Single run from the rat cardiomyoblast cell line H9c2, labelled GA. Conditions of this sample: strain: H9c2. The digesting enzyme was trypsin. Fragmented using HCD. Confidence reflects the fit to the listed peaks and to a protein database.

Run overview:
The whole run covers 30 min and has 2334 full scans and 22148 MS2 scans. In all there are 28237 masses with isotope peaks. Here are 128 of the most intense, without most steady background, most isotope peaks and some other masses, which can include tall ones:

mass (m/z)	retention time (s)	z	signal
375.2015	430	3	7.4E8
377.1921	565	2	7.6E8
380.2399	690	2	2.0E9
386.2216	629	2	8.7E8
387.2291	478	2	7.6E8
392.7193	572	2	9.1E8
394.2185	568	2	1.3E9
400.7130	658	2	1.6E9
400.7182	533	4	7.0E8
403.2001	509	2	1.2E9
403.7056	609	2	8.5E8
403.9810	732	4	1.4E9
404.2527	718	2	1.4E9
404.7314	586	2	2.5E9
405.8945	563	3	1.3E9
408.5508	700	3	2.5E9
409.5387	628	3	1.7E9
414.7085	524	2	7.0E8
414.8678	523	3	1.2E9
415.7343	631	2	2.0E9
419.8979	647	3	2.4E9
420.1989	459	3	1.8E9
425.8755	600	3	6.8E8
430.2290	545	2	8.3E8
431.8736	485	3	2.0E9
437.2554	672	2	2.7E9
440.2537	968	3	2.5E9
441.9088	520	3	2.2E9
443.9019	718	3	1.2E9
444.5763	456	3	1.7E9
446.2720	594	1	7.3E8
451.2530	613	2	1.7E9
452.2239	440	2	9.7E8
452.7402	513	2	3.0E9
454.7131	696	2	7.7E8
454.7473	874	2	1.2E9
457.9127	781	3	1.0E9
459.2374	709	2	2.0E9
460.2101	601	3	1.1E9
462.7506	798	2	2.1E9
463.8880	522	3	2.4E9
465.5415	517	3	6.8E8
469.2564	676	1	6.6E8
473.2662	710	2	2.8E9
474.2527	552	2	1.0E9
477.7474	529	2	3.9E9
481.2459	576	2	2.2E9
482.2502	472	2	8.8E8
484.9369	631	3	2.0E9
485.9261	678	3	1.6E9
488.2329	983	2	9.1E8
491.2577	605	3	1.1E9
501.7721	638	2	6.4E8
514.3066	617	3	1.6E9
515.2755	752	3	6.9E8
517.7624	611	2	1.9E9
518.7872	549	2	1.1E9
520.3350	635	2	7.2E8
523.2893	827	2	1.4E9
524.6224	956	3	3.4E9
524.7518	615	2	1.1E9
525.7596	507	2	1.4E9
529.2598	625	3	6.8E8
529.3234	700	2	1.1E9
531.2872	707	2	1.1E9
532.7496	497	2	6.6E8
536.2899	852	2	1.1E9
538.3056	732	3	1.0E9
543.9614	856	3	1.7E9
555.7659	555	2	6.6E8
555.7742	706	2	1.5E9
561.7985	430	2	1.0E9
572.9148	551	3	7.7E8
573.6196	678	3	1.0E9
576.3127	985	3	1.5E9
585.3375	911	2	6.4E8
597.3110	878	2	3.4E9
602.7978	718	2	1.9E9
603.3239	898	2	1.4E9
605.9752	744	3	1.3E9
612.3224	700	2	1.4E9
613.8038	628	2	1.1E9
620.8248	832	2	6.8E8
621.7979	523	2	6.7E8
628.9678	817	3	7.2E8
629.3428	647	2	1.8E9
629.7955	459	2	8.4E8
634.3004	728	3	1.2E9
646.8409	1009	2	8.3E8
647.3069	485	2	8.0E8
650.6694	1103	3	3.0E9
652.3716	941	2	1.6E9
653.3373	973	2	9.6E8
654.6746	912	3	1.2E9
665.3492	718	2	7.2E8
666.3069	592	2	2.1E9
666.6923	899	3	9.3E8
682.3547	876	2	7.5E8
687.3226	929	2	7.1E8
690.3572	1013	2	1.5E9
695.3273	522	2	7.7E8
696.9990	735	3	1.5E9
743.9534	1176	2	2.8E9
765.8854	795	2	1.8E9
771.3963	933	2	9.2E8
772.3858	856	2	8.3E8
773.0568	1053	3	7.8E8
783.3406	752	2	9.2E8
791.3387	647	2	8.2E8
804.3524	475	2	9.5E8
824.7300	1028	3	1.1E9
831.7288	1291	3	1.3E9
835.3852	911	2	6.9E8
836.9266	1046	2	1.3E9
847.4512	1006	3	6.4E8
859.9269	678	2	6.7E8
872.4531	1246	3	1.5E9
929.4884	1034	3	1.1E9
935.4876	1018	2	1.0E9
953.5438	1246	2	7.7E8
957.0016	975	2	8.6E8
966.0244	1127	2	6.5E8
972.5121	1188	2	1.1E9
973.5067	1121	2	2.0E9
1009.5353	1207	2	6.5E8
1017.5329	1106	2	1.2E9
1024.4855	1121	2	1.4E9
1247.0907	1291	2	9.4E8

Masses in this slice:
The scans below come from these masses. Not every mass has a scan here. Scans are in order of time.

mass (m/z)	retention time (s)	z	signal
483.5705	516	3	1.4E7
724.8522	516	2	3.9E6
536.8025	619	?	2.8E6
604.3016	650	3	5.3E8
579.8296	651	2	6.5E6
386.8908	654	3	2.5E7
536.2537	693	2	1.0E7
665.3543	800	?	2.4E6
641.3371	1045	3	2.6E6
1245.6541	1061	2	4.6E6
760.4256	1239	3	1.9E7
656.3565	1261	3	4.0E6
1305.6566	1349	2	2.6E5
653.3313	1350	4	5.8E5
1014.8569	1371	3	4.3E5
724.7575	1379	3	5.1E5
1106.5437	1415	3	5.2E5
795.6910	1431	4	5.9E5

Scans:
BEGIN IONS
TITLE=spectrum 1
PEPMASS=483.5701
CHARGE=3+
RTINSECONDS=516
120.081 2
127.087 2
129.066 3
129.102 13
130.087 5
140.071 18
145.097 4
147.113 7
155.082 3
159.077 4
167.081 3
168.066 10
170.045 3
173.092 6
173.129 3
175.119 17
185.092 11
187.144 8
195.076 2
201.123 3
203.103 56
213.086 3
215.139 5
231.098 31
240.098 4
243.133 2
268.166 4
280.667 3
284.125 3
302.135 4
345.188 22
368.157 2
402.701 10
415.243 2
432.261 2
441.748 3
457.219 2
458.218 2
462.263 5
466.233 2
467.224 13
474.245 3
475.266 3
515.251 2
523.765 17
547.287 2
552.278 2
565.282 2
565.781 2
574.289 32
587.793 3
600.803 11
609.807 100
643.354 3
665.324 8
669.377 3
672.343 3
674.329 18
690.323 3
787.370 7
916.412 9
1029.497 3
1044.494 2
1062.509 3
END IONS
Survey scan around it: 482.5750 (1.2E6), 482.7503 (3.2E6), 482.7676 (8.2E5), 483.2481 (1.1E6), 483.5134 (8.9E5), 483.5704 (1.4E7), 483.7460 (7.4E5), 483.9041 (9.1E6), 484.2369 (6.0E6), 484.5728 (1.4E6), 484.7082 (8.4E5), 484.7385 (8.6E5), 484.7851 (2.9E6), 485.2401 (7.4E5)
Plausible peptides: {"TEATLEDEQTRR": 0.99}
Labelled peaks: {"internal-AT-CO": 145.10, "internal-AT-H2O": 155.08, "internal-AT": 173.09, "y1": 175.12, "internal-TL-CO": 187.14, "a2": 203.10, "b2-H2O": 213.09, "internal-TL": 215.14, "b2": 231.10, "internal-LE": 243.13, "y4²⁺": 280.67, "b3-H2O": 284.13, "b3": 302.14, "y5²⁺": 345.19, "y6²⁺": 402.70, "y3-NH3": 415.24, "y7-H2O²⁺": 458.22, "y7²⁺": 467.22, "y8-NH3²⁺": 515.25, "y8²⁺": 523.77, "y9-H2O²⁺": 565.28, "y9-NH3²⁺": 565.78, "y9²⁺": 574.29, "y10-H2O²⁺": 600.80, "y10²⁺": 609.81, "y11-H2O²⁺": 665.32, "y5-NH3": 672.34, "y11²⁺": 674.33, "y6-NH3": 787.37, "y7-NH3": 916.41, "y8-NH3": 1029.50}

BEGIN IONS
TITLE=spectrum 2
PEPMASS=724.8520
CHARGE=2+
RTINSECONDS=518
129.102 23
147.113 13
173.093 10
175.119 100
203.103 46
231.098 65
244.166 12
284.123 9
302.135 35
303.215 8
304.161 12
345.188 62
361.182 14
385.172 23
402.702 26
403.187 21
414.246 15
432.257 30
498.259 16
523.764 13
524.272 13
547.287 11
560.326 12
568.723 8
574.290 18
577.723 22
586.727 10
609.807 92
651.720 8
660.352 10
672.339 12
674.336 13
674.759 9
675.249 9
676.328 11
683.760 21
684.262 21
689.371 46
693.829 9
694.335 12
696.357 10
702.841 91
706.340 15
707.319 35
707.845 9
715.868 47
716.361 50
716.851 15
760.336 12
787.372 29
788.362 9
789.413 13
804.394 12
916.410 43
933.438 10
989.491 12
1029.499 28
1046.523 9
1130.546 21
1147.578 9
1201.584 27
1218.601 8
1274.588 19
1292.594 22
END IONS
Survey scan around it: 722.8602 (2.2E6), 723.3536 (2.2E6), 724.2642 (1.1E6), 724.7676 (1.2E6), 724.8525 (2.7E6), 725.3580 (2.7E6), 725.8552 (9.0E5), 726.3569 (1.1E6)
The same neutral mass as scan 1, at another charge and at about the same time. Recurring here: scan 1's b2, b3, y1, y6²⁺, y8²⁺, y9²⁺, y10²⁺ and y11²⁺.
Plausible peptides: {"TEATLEDEQTRR": 0.99}
Labelled peaks: {"internal-AT": 173.09, "y1": 175.12, "a2": 203.10, "b2": 231.10, "b3-H2O": 284.12, "b3": 302.14, "b4-H2O": 385.17, "y6²⁺": 402.70, "b4": 403.19, "b5-H2O": 498.26, "y8²⁺": 523.76, "y4": 560.33, "y9²⁺": 574.29, "y10²⁺": 609.81, "y5-NH3": 672.34, "y11²⁺": 674.34, "y5": 689.37, "b7": 760.34, "y6-NH3": 787.37, "y6": 804.39, "y7-NH3": 916.41, "y7": 933.44, "y8-NH3": 1029.50, "y8": 1046.52, "y9-NH3": 1130.55, "y9": 1147.58, "y10-NH3": 1201.58, "y10": 1218.60, "b11": 1274.59}

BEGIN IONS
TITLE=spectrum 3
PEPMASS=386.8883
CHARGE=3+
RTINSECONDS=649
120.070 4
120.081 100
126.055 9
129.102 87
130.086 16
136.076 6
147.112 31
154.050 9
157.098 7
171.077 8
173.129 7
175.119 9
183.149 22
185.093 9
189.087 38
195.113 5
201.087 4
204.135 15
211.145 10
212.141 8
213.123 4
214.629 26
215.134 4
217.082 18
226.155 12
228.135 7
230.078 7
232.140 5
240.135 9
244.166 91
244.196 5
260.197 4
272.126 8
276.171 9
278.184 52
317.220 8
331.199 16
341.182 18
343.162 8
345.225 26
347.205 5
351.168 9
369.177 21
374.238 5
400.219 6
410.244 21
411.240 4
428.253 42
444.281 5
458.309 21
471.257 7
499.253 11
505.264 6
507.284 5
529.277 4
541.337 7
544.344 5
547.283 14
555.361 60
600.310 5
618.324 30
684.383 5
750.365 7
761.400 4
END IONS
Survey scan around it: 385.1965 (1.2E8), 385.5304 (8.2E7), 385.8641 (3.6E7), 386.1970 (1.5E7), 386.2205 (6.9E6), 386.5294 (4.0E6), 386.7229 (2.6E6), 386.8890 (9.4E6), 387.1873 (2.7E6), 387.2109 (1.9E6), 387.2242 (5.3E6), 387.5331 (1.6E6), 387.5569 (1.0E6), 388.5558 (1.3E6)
Plausible peptides: {"FKAEAALPSPK": 0.99}
Labelled peaks: {"Imm-F": 120.08, "y1-H2O": 129.10, "y1-NH3": 130.09, "y1": 147.11, "y3-H2O²⁺": 157.10, "internal-LP-CO": 183.15, "internal-PS": 185.09, "internal-AE": 201.09, "internal-LP": 211.15, "y4²⁺": 214.63, "y2-H2O": 226.16, "y2": 244.17, "internal-AEA": 272.13, "b2": 276.17, "y3": 331.20, "internal-AEAA": 343.16, "b3": 347.21, "internal-KAEA": 400.22, "y4-H2O": 410.24, "y4": 428.25, "b5-H2O": 529.28, "y5": 541.34, "b5": 547.28, "b6-H2O": 600.31, "b6": 618.32}

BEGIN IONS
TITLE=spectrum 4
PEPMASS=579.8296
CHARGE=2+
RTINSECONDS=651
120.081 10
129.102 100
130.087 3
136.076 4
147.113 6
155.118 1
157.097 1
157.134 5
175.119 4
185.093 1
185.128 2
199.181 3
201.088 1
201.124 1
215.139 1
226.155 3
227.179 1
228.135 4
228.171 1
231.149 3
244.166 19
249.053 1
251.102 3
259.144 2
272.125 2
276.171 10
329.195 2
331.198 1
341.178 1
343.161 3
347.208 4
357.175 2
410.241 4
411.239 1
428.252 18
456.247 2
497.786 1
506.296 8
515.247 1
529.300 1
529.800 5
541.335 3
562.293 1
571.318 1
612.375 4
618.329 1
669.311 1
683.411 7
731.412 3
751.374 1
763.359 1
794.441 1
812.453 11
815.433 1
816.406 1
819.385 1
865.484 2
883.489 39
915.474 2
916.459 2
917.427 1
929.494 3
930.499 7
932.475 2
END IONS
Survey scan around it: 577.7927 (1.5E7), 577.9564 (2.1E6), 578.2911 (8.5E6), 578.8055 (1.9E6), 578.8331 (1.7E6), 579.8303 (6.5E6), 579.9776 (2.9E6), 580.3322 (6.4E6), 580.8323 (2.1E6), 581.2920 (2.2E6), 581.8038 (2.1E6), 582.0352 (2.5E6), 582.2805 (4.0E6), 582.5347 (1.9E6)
The same neutral mass as scan 3, at another charge and at about the same time. The peaks in common include scan 3's b2, b3, b6, y1, y2, y3, y4 and y5.
Plausible peptides: {"FKAEAALPSPK": 0.99}
Labelled peaks: {"Imm-F": 120.08, "y1-H2O": 129.10, "y1-NH3": 130.09, "y1": 147.11, "internal-PS-CO": 157.10, "internal-AL-CO": 157.13, "internal-PS": 185.09, "internal-AL": 185.13, "internal-AE": 201.09, "y2-H2O": 226.16, "y2": 244.17, "b2-NH3": 259.14, "internal-AEA": 272.13, "b2": 276.17, "b3-H2O": 329.20, "y3": 331.20, "internal-AEAA": 343.16, "b3": 347.21, "y4-H2O": 410.24, "y4": 428.25, "y10-NH3²⁺": 497.79, "y10²⁺": 506.30, "y5": 541.34, "precursor-NH3²⁺": 571.32, "y6": 612.38, "b6": 618.33, "y7": 683.41, "b7": 731.41, "y8-H2O": 794.44, "y8": 812.45, "y9-H2O": 865.48, "y9": 883.49}

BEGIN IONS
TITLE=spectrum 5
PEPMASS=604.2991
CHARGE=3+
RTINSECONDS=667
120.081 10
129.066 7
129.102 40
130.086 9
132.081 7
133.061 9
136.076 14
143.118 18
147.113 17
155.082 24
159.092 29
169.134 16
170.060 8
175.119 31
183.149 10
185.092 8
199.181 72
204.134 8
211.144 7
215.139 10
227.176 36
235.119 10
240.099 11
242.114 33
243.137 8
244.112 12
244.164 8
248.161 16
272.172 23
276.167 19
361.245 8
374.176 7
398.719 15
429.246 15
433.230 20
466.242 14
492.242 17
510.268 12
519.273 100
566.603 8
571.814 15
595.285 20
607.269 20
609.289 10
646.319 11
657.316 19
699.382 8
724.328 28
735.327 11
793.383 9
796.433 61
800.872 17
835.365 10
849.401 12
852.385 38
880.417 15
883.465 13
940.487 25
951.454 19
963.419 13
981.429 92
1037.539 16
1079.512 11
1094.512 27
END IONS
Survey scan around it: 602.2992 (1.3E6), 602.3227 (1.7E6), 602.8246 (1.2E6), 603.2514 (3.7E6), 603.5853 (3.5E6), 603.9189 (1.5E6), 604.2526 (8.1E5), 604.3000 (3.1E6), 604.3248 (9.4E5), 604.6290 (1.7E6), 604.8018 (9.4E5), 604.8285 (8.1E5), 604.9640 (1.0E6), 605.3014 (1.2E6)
Plausible peptides: {"LPSAEPHQASFSSAEPR": 0.99}
Labelled peaks: {"Imm-F": 120.08, "y1": 175.12, "a2": 183.15, "b2": 211.14, "y2": 272.17, "y16³⁺": 566.60, "y6": 646.32, "y12²⁺": 657.32, "y7": 793.38, "y15²⁺": 800.87, "y16²⁺": 849.40, "y8": 880.42, "y9": 951.45, "y10": 1079.51}
Looks chimeric with: GLPGSPGNVGPAGK (2+, m/z 604.33): y1 147.11, y2 204.13, y5 429.25, y8 699.38, y9 796.43, y10 883.47, y11 940.49, y12 1037.54

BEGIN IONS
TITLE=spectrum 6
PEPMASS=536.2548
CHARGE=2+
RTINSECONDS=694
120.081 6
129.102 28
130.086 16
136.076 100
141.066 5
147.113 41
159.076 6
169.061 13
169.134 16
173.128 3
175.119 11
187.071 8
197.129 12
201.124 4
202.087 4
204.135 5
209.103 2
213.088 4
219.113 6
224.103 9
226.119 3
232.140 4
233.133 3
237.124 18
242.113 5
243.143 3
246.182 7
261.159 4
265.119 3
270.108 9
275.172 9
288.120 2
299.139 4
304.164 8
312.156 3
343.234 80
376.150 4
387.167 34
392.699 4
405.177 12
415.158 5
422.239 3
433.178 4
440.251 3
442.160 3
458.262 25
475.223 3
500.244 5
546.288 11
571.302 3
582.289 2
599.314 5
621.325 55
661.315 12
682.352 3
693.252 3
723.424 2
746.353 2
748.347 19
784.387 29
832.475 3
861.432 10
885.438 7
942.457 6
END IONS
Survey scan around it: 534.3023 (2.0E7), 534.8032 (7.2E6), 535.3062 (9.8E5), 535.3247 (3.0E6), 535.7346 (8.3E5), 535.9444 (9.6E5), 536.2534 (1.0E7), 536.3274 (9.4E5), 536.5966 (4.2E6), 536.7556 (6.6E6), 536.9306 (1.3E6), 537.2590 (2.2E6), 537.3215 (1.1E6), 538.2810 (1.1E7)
Plausible peptides: {"EGTYYDPVK": 0.99}
Labelled peaks: {"y1-H2O": 129.10, "y1-NH3": 130.09, "Imm-Y": 136.08, "y1": 147.11, "a2": 159.08, "b2-H2O": 169.06, "internal-PV-CO": 169.13, "b2": 187.07, "internal-PV": 197.13, "internal-DP": 213.09, "internal-TY-CO": 237.12, "y2": 246.18, "internal-TY": 265.12, "b3-H2O": 270.11, "b3": 288.12, "internal-DPV": 312.16, "y3": 343.23, "internal-YDP": 376.15, "y6²⁺": 392.70, "y4-H2O": 440.25, "internal-YYD": 442.16, "y4": 458.26, "internal-YDPV": 475.22, "y5": 621.33, "y6": 784.39, "y7": 885.44, "y8": 942.46}
Looks chimeric with: NKQEVM(ox)ISDLEER (3+, m/z 536.26): y1 175.12, b2 243.14, y2 304.16, b4 500.24, y4 546.29, b5 599.31, y5 661.32, b6 746.35, y6 748.35, y7 861.43

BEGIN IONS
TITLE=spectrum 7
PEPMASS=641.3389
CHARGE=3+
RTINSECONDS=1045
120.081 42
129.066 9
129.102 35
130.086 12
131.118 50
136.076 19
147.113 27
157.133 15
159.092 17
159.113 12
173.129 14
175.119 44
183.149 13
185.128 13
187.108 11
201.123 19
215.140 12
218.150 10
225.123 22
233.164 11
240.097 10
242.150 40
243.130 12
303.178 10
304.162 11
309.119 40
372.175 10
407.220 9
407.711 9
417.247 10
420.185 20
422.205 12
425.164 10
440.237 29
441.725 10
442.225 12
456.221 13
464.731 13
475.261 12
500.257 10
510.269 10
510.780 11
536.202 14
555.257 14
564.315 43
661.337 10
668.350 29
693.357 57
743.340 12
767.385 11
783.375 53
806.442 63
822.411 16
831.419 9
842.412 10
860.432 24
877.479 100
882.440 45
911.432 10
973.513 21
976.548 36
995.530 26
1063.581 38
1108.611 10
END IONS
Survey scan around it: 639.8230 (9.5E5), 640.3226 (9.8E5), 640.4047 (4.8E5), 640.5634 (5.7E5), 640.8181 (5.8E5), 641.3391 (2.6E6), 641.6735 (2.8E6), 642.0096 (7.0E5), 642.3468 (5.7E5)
Plausible peptides: {"QM(ox)KLENVSVALEFLER": 0.99}
Labelled peaks: {"Imm-F": 120.08, "y1": 175.12, "y2": 304.16, "b6-NH3²⁺": 372.18, "y3": 417.25, "b8-H2O²⁺": 464.73, "b4-NH3": 500.26, "y4": 564.32, "y5": 693.36, "b6-NH3": 743.34, "y6": 806.44, "b7-NH3": 842.41, "y7": 877.48, "y8": 976.55, "y9": 1063.58}

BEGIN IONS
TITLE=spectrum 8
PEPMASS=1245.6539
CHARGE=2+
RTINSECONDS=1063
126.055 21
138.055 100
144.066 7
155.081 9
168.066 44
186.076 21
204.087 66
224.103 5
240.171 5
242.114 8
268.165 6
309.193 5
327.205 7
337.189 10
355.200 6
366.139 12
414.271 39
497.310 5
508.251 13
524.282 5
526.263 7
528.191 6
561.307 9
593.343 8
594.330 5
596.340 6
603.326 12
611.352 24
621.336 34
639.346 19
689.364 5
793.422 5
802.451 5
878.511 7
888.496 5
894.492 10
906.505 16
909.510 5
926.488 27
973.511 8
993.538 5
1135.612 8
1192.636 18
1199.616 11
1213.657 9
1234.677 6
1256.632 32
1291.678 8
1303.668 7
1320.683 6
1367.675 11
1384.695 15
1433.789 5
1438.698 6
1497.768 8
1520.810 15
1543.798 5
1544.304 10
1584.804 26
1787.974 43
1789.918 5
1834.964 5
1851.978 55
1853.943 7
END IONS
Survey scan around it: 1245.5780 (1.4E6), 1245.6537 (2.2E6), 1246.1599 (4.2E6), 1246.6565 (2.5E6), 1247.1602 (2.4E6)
Plausible peptides: {"GPSIGGGLPGISIQGPEGNLQM(ox)PGIK": 0.99}
Labelled peaks: {"b2": 155.08, "b3-H2O": 224.10, "b3": 242.11, "internal-GLP": 268.17, "a4": 327.21, "b4-H2O": 337.19, "b4": 355.20, "y4": 414.27, "y5-CH4SO": 497.31, "b7-H2O": 508.25, "b7": 526.26, "y5": 561.31, "internal-PGISIQ": 596.34, "a8": 611.35, "b8-H2O": 621.34, "b8": 639.35, "y6": 689.36, "b10": 793.42, "y7": 802.45, "a11": 878.51, "b11-H2O": 888.50, "y18-CH4SO²⁺": 894.49, "b11": 906.51, "y9-CH4SO": 909.51, "y18²⁺": 926.49, "y9": 973.51, "b12": 993.54, "y11-CH4SO": 1135.61, "y12-CH4SO": 1192.64, "y11": 1199.62, "precursor-CH4SO²⁺": 1213.66, "b14": 1234.68, "y12": 1256.63, "y13-CH4SO": 1320.68, "y13-NH3": 1367.68, "y13": 1384.70, "y14": 1497.77, "y15-CH4SO": 1520.81, "y15": 1584.80, "y18-CH4SO": 1787.97, "y18": 1851.98}

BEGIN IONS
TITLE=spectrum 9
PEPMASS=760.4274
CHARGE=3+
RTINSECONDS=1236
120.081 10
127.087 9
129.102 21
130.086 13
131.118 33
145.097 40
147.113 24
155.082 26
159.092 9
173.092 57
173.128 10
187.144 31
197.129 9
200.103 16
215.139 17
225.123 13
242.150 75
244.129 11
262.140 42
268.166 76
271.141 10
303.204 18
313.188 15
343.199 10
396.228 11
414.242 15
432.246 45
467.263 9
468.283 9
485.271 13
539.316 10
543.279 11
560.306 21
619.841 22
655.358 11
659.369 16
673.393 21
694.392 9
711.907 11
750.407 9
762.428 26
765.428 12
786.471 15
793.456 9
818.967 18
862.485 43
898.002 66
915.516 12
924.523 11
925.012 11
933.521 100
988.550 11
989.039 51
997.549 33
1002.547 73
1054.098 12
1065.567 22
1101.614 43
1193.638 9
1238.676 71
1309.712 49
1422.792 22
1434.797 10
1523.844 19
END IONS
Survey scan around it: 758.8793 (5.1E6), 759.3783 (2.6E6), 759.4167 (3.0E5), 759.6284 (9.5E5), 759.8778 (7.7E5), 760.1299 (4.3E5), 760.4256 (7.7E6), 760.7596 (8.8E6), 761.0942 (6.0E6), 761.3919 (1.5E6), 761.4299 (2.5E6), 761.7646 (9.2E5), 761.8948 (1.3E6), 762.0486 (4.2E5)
Plausible peptides: {"ATLQAASLTLAHVSELLQGIDK": 0.99}
Labelled peaks: {"y1-H2O": 129.10, "y1-NH3": 130.09, "a2": 145.10, "y1": 147.11, "b2-H2O": 155.08, "b2": 173.09, "internal-TL-CO": 187.14, "internal-TL-H2O": 197.13, "internal-QA": 200.10, "internal-TL": 215.14, "internal-LQ": 242.15, "y2-H2O": 244.13, "y2": 262.14, "b3-H2O": 268.17, "internal-QAA": 271.14, "internal-LQA": 313.19, "internal-TLQ": 343.20, "b4-H2O": 396.23, "y4": 432.25, "b5-H2O": 467.26, "b5": 485.27, "y5-NH3": 543.28, "y5": 560.31, "y11²⁺": 619.84, "y12²⁺": 655.36, "y6": 673.39, "y13²⁺": 711.91, "y14²⁺": 762.43, "y7": 786.47, "y15²⁺": 818.97, "y16²⁺": 862.49, "y17²⁺": 898.00, "y8": 915.52, "b18²⁺": 924.52, "y18-NH3²⁺": 925.01, "y18²⁺": 933.52, "y19-H2O²⁺": 988.55, "y19-NH3²⁺": 989.04, "y19²⁺": 997.55, "y9": 1002.55, "y20²⁺": 1054.10, "y10": 1101.61, "y11": 1238.68, "y12": 1309.71, "y13": 1422.79, "y14": 1523.84}

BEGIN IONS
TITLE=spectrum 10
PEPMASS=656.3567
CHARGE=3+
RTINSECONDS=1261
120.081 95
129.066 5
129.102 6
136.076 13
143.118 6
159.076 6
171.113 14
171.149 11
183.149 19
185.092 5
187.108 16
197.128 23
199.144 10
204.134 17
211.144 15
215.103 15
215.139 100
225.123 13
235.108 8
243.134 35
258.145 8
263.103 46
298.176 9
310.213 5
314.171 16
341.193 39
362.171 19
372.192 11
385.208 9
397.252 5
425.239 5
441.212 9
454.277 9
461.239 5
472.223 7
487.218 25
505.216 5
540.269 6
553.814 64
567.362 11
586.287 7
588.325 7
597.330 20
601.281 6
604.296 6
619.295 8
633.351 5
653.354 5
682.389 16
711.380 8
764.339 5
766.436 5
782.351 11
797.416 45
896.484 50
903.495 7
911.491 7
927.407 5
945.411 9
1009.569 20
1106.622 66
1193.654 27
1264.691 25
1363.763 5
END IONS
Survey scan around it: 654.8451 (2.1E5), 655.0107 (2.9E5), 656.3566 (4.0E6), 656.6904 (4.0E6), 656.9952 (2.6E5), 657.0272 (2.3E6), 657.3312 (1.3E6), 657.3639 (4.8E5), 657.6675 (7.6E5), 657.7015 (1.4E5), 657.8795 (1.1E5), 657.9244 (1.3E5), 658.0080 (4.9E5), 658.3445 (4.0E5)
Plausible peptides: {"ELFDVVASPLVDDLIHGK": 0.99}
Labelled peaks: {"Imm-F": 120.08, "y1-H2O": 129.10, "internal-VA-CO": 143.12, "internal-AS": 159.08, "internal-VA": 171.11, "internal-VV-CO": 171.15, "internal-PL-CO": 183.15, "internal-SP": 185.09, "y2-NH3": 187.11, "internal-VV": 199.14, "y2": 204.13, "internal-PL": 211.14, "internal-DV": 215.10, "a2": 215.14, "b2-H2O": 225.12, "internal-FD-CO": 235.11, "b2": 243.13, "internal-VAS": 258.15, "internal-FD": 263.10, "internal-SPL": 298.18, "internal-PLV": 310.21, "internal-DVV": 314.17, "y3": 341.19, "internal-FDV": 362.17, "b3-H2O": 372.19, "internal-DVVA": 385.21, "internal-PLVD": 425.24, "y4": 454.28, "internal-FDVV": 461.24, "b4-H2O": 487.22, "internal-PLVDD": 540.27, "y10²⁺": 553.81, "y5": 567.36, "b5-H2O": 586.29, "y11-H2O²⁺": 588.33, "y11²⁺": 597.33, "b5": 604.30, "internal-PLVDDL": 653.35, "y6": 682.39, "y7": 797.42, "y8": 896.48, "y9": 1009.57, "y10": 1106.62, "y11": 1193.65, "y12": 1264.69, "y13": 1363.76}

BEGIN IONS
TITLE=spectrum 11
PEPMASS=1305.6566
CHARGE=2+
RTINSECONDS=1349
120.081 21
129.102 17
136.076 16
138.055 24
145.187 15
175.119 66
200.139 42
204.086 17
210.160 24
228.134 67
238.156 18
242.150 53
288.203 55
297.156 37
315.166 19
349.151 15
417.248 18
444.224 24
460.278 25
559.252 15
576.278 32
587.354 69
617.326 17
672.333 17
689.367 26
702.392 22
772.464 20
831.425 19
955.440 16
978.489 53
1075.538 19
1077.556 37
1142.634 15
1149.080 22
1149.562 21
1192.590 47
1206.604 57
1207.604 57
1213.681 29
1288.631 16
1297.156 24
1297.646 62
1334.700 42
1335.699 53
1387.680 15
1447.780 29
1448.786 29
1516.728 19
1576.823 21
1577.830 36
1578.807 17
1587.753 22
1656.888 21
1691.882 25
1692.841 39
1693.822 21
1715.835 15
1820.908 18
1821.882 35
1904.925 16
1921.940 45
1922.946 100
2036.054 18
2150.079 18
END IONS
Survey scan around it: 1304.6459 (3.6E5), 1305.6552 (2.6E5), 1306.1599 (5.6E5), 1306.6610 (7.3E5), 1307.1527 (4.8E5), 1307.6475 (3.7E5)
Plausible peptides: {"NLSFNITEDELKEVFEDAVEIR": 0.99}
Labelled peaks: {"Imm-F": 120.08, "y1": 175.12, "a2": 200.14, "b2": 228.13, "y2": 288.20, "b3-H2O": 297.16, "b3": 315.17, "internal-SFN": 349.15, "y3": 417.25, "b4-H2O": 444.22, "b5-NH3": 559.25, "b5": 576.28, "y5": 587.35, "b6-NH3": 672.33, "b6": 689.37, "y7": 831.43, "y8": 978.49, "y9": 1077.56, "y10": 1206.60, "y10 isotope": 1207.60, "precursor-NH3²⁺": 1297.16, "y11": 1334.70, "y11 isotope": 1335.70, "b12-NH3": 1387.68, "y12": 1447.78, "y12 isotope": 1448.79, "b13-NH3": 1516.73, "y13": 1576.82, "y13 isotope": 1577.83, "y15": 1820.91, "y16-NH3": 1904.93, "y16": 1921.94, "y16 isotope": 1922.95}

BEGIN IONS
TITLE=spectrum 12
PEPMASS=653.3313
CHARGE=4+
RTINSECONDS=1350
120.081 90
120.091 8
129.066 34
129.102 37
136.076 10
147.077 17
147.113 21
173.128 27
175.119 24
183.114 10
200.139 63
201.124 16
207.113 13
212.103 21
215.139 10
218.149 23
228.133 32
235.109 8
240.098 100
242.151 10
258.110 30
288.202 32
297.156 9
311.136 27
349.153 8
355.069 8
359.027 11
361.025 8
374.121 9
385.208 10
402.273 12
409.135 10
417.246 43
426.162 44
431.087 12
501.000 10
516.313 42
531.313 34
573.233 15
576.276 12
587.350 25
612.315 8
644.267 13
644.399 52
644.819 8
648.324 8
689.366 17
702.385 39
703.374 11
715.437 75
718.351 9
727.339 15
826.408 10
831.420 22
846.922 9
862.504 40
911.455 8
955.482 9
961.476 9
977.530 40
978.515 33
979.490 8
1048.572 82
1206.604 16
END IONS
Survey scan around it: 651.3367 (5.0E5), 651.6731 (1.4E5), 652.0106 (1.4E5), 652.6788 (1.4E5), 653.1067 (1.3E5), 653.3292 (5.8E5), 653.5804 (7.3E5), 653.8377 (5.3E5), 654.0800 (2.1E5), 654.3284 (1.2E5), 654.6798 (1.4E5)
Same neutral mass as scan 11, in a different charge state and at about the same time. Shared peaks include scan 11's b5, b6, y1, y2, y3, y5, y7 and y10.
Plausible peptides: {"NLSFNITEDELKEVFEDAVEIR": 0.99}
Labelled peaks: {"Imm-F": 120.08, "y1": 175.12, "a2": 200.14, "b2": 228.13, "y2": 288.20, "b3-H2O": 297.16, "internal-SFN": 349.15, "internal-EDE": 374.12, "y3": 417.25, "y4": 516.31, "b5": 576.28, "y5": 587.35, "b6": 689.37, "y6": 702.39, "y7": 831.42, "y16²⁺": 961.48, "y10": 1206.60}

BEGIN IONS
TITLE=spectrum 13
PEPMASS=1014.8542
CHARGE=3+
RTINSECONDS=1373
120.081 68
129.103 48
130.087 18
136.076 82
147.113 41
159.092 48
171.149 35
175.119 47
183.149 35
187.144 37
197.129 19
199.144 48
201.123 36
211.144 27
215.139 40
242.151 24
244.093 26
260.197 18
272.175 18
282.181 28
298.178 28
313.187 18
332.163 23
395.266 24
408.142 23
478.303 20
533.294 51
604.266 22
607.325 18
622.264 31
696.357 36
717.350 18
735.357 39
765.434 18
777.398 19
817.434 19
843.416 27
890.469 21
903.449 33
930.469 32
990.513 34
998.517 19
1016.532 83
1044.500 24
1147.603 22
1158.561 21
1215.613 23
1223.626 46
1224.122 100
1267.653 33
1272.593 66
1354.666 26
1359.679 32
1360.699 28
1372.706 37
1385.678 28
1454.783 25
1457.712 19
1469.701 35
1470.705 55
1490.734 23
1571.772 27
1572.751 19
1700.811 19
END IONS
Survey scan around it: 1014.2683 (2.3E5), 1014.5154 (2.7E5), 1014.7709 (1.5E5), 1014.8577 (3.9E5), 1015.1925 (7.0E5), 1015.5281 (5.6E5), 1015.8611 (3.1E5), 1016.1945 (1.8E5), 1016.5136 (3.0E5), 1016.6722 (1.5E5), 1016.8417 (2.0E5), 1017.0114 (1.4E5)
Plausible peptides: {"ITYEDLPAIITIQDAINNNSFYGSEIK": 0.99}
Labelled peaks: {"Imm-F": 120.08, "y1-H2O": 129.10, "y1-NH3": 130.09, "Imm-Y": 136.08, "y1": 147.11, "internal-LP-CO": 183.15, "a2": 187.14, "b2-H2O": 197.13, "internal-LP": 211.14, "b2": 215.14, "internal-IQ": 242.15, "internal-QD": 244.09, "y2": 260.20, "internal-LPA": 282.18, "internal-LPAI": 395.27, "internal-YED": 408.14, "y5": 533.29, "b5-H2O": 604.27, "y6": 696.36, "b6-H2O": 717.35, "b6": 735.36, "y7": 843.42, "b8": 903.45, "y8": 930.47, "b9-H2O": 998.52, "b9": 1016.53, "y9": 1044.50, "y11": 1272.59, "y12": 1385.68, "b13-NH3": 1454.78}

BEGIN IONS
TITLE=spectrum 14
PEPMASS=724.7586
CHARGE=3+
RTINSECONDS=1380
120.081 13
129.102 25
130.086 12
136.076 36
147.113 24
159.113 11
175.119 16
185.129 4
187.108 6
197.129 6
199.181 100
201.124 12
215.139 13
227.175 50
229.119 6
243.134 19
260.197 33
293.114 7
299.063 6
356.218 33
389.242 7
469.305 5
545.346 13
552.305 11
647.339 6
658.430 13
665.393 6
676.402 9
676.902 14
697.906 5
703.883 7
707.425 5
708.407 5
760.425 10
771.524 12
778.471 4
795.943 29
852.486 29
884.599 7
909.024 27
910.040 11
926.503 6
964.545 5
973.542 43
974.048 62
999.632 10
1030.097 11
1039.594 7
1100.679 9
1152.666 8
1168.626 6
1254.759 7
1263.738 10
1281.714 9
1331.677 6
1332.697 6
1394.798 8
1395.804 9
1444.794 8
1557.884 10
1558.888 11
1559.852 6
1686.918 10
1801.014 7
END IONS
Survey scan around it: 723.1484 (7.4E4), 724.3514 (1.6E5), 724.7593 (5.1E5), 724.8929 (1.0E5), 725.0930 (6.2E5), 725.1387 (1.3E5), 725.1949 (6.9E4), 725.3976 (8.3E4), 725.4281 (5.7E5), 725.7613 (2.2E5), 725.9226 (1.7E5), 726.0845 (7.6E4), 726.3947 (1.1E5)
Plausible peptides: {"LLELLALLDREDILYELK": 0.99}
Labelled peaks: {"y1-H2O": 129.10, "y1-NH3": 130.09, "Imm-Y": 136.08, "y1": 147.11, "internal-LA": 185.13, "a2": 199.18, "internal-LD-CO": 201.12, "internal-LE-CO": 215.14, "b2": 227.18, "internal-LD": 229.12, "internal-LE": 243.13, "y2": 260.20, "internal-YE": 293.11, "b3": 356.22, "y3": 389.24, "b4": 469.31, "y4": 552.31, "y10²⁺": 647.34, "y5": 665.39, "b12²⁺": 697.91, "y11²⁺": 703.88, "y12²⁺": 760.43, "y6": 778.47, "y13²⁺": 795.94, "y14²⁺": 852.49, "y15²⁺": 909.02, "y16-H2O²⁺": 964.55, "y16²⁺": 973.54, "y16²⁺ isotope": 974.05, "y17²⁺": 1030.10, "b12": 1394.80, "b12 isotope": 1395.80, "y14-NH3": 1686.92}

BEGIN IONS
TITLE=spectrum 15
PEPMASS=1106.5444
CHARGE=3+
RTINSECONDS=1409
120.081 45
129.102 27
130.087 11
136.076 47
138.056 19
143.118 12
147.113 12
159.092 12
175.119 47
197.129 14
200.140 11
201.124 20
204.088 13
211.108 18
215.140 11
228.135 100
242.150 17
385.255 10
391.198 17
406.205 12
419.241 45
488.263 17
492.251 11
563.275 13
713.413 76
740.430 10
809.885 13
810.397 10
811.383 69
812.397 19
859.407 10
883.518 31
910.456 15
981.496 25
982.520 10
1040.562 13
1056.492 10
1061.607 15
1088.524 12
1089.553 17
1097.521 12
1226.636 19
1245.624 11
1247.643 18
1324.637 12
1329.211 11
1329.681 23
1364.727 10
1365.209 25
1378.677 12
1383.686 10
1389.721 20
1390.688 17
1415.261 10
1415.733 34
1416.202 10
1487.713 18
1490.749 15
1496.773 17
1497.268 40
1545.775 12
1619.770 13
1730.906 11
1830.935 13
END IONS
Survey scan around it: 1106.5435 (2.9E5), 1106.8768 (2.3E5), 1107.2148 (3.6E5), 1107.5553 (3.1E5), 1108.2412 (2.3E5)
Plausible peptides: {"VQYTAYEEGVHLVEVLYDEVAVPKS(ph)PFR": 0.99}
Labelled peaks: {"Imm-F": 120.08, "Imm-Y": 136.08, "y1": 175.12, "internal-VP": 197.13, "a2": 200.14, "b2-NH3": 211.11, "b2": 228.14, "b3": 391.20, "y6²⁺": 406.21, "y3": 419.24, "y4-H3PO4": 488.26, "b4": 492.25, "b5": 563.28, "y6-H3PO4": 713.41, "b14²⁺": 809.89, "y6": 811.38, "y8-H3PO4": 883.52, "y7": 910.46, "y8": 981.50, "y18-H3PO4²⁺": 1040.56, "y18²⁺": 1089.55, "y11-H3PO4": 1226.64, "b22-NH3²⁺": 1245.62, "y22-H3PO4²⁺": 1247.64, "y11": 1324.64, "y24-H3PO4²⁺": 1364.73, "y12-H3PO4": 1389.72, "b12": 1390.69, "y12": 1487.71, "y26-H3PO4²⁺": 1496.77, "y26-H3PO4²⁺ isotope": 1497.27, "y26²⁺": 1545.78, "y15-H3PO4": 1730.91, "b16": 1830.94}

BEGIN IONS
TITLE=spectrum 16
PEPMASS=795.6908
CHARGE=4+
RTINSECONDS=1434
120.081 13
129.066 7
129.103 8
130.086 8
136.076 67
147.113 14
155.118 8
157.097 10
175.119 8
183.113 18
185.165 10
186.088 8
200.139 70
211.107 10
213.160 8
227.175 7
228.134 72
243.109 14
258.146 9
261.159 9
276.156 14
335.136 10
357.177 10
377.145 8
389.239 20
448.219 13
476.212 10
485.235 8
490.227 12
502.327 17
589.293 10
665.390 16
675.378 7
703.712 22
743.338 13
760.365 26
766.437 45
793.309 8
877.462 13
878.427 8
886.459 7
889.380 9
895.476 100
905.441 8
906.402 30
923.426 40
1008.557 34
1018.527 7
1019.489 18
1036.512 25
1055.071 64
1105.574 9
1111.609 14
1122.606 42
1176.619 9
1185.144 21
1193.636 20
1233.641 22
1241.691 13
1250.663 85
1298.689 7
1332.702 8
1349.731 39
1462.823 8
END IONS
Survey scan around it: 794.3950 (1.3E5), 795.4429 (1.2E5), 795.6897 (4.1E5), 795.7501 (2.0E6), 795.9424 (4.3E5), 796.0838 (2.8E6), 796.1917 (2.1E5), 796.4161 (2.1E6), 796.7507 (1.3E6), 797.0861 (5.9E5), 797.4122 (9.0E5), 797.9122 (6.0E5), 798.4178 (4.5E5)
Plausible peptides: {"NIEGAVLIFLPGLAHIQQLYDLLSNDRR picked at isotope +1": 0.90}
Labelled peaks: {"Imm-F": 120.08, "Imm-Y": 136.08, "y1": 175.12, "a2": 200.14, "b2-NH3": 211.11, "b2": 228.13, "b3": 357.18, "b5": 485.24, "y18³⁺": 703.71, "y14-NH3²⁺": 877.46, "y18²⁺": 1055.07, "y19²⁺": 1111.61, "y20-NH3²⁺": 1176.62, "y20²⁺": 1185.14, "y21²⁺": 1241.69}

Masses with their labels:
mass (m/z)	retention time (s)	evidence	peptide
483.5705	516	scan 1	TEATLEDEQTRR
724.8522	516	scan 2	TEATLEDEQTRR
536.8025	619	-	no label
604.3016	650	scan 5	LPSAEPHQASFSSAEPR
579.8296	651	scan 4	FKAEAALPSPK
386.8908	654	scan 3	FKAEAALPSPK
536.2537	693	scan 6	EGTYYDPVK
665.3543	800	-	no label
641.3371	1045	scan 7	QM(ox)KLENVSVALEFLER
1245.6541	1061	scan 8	GPSIGGGLPGISIQGPEGNLQM(ox)PGIK
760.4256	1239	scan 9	ATLQAASLTLAHVSELLQGIDK
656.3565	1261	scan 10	ELFDVVASPLVDDLIHGK
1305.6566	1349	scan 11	NLSFNITEDELKEVFEDAVEIR
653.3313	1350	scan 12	NLSFNITEDELKEVFEDAVEIR
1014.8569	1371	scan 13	ITYEDLPAIITIQDAINNNSFYGSEIK
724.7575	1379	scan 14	LLELLALLDREDILYELK
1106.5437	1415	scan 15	VQYTAYEEGVHLVEVLYDEVAVPKS(ph)PFR
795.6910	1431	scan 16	NIEGAVLIFLPGLAHIQQLYDLLSNDRR picked at isotope +1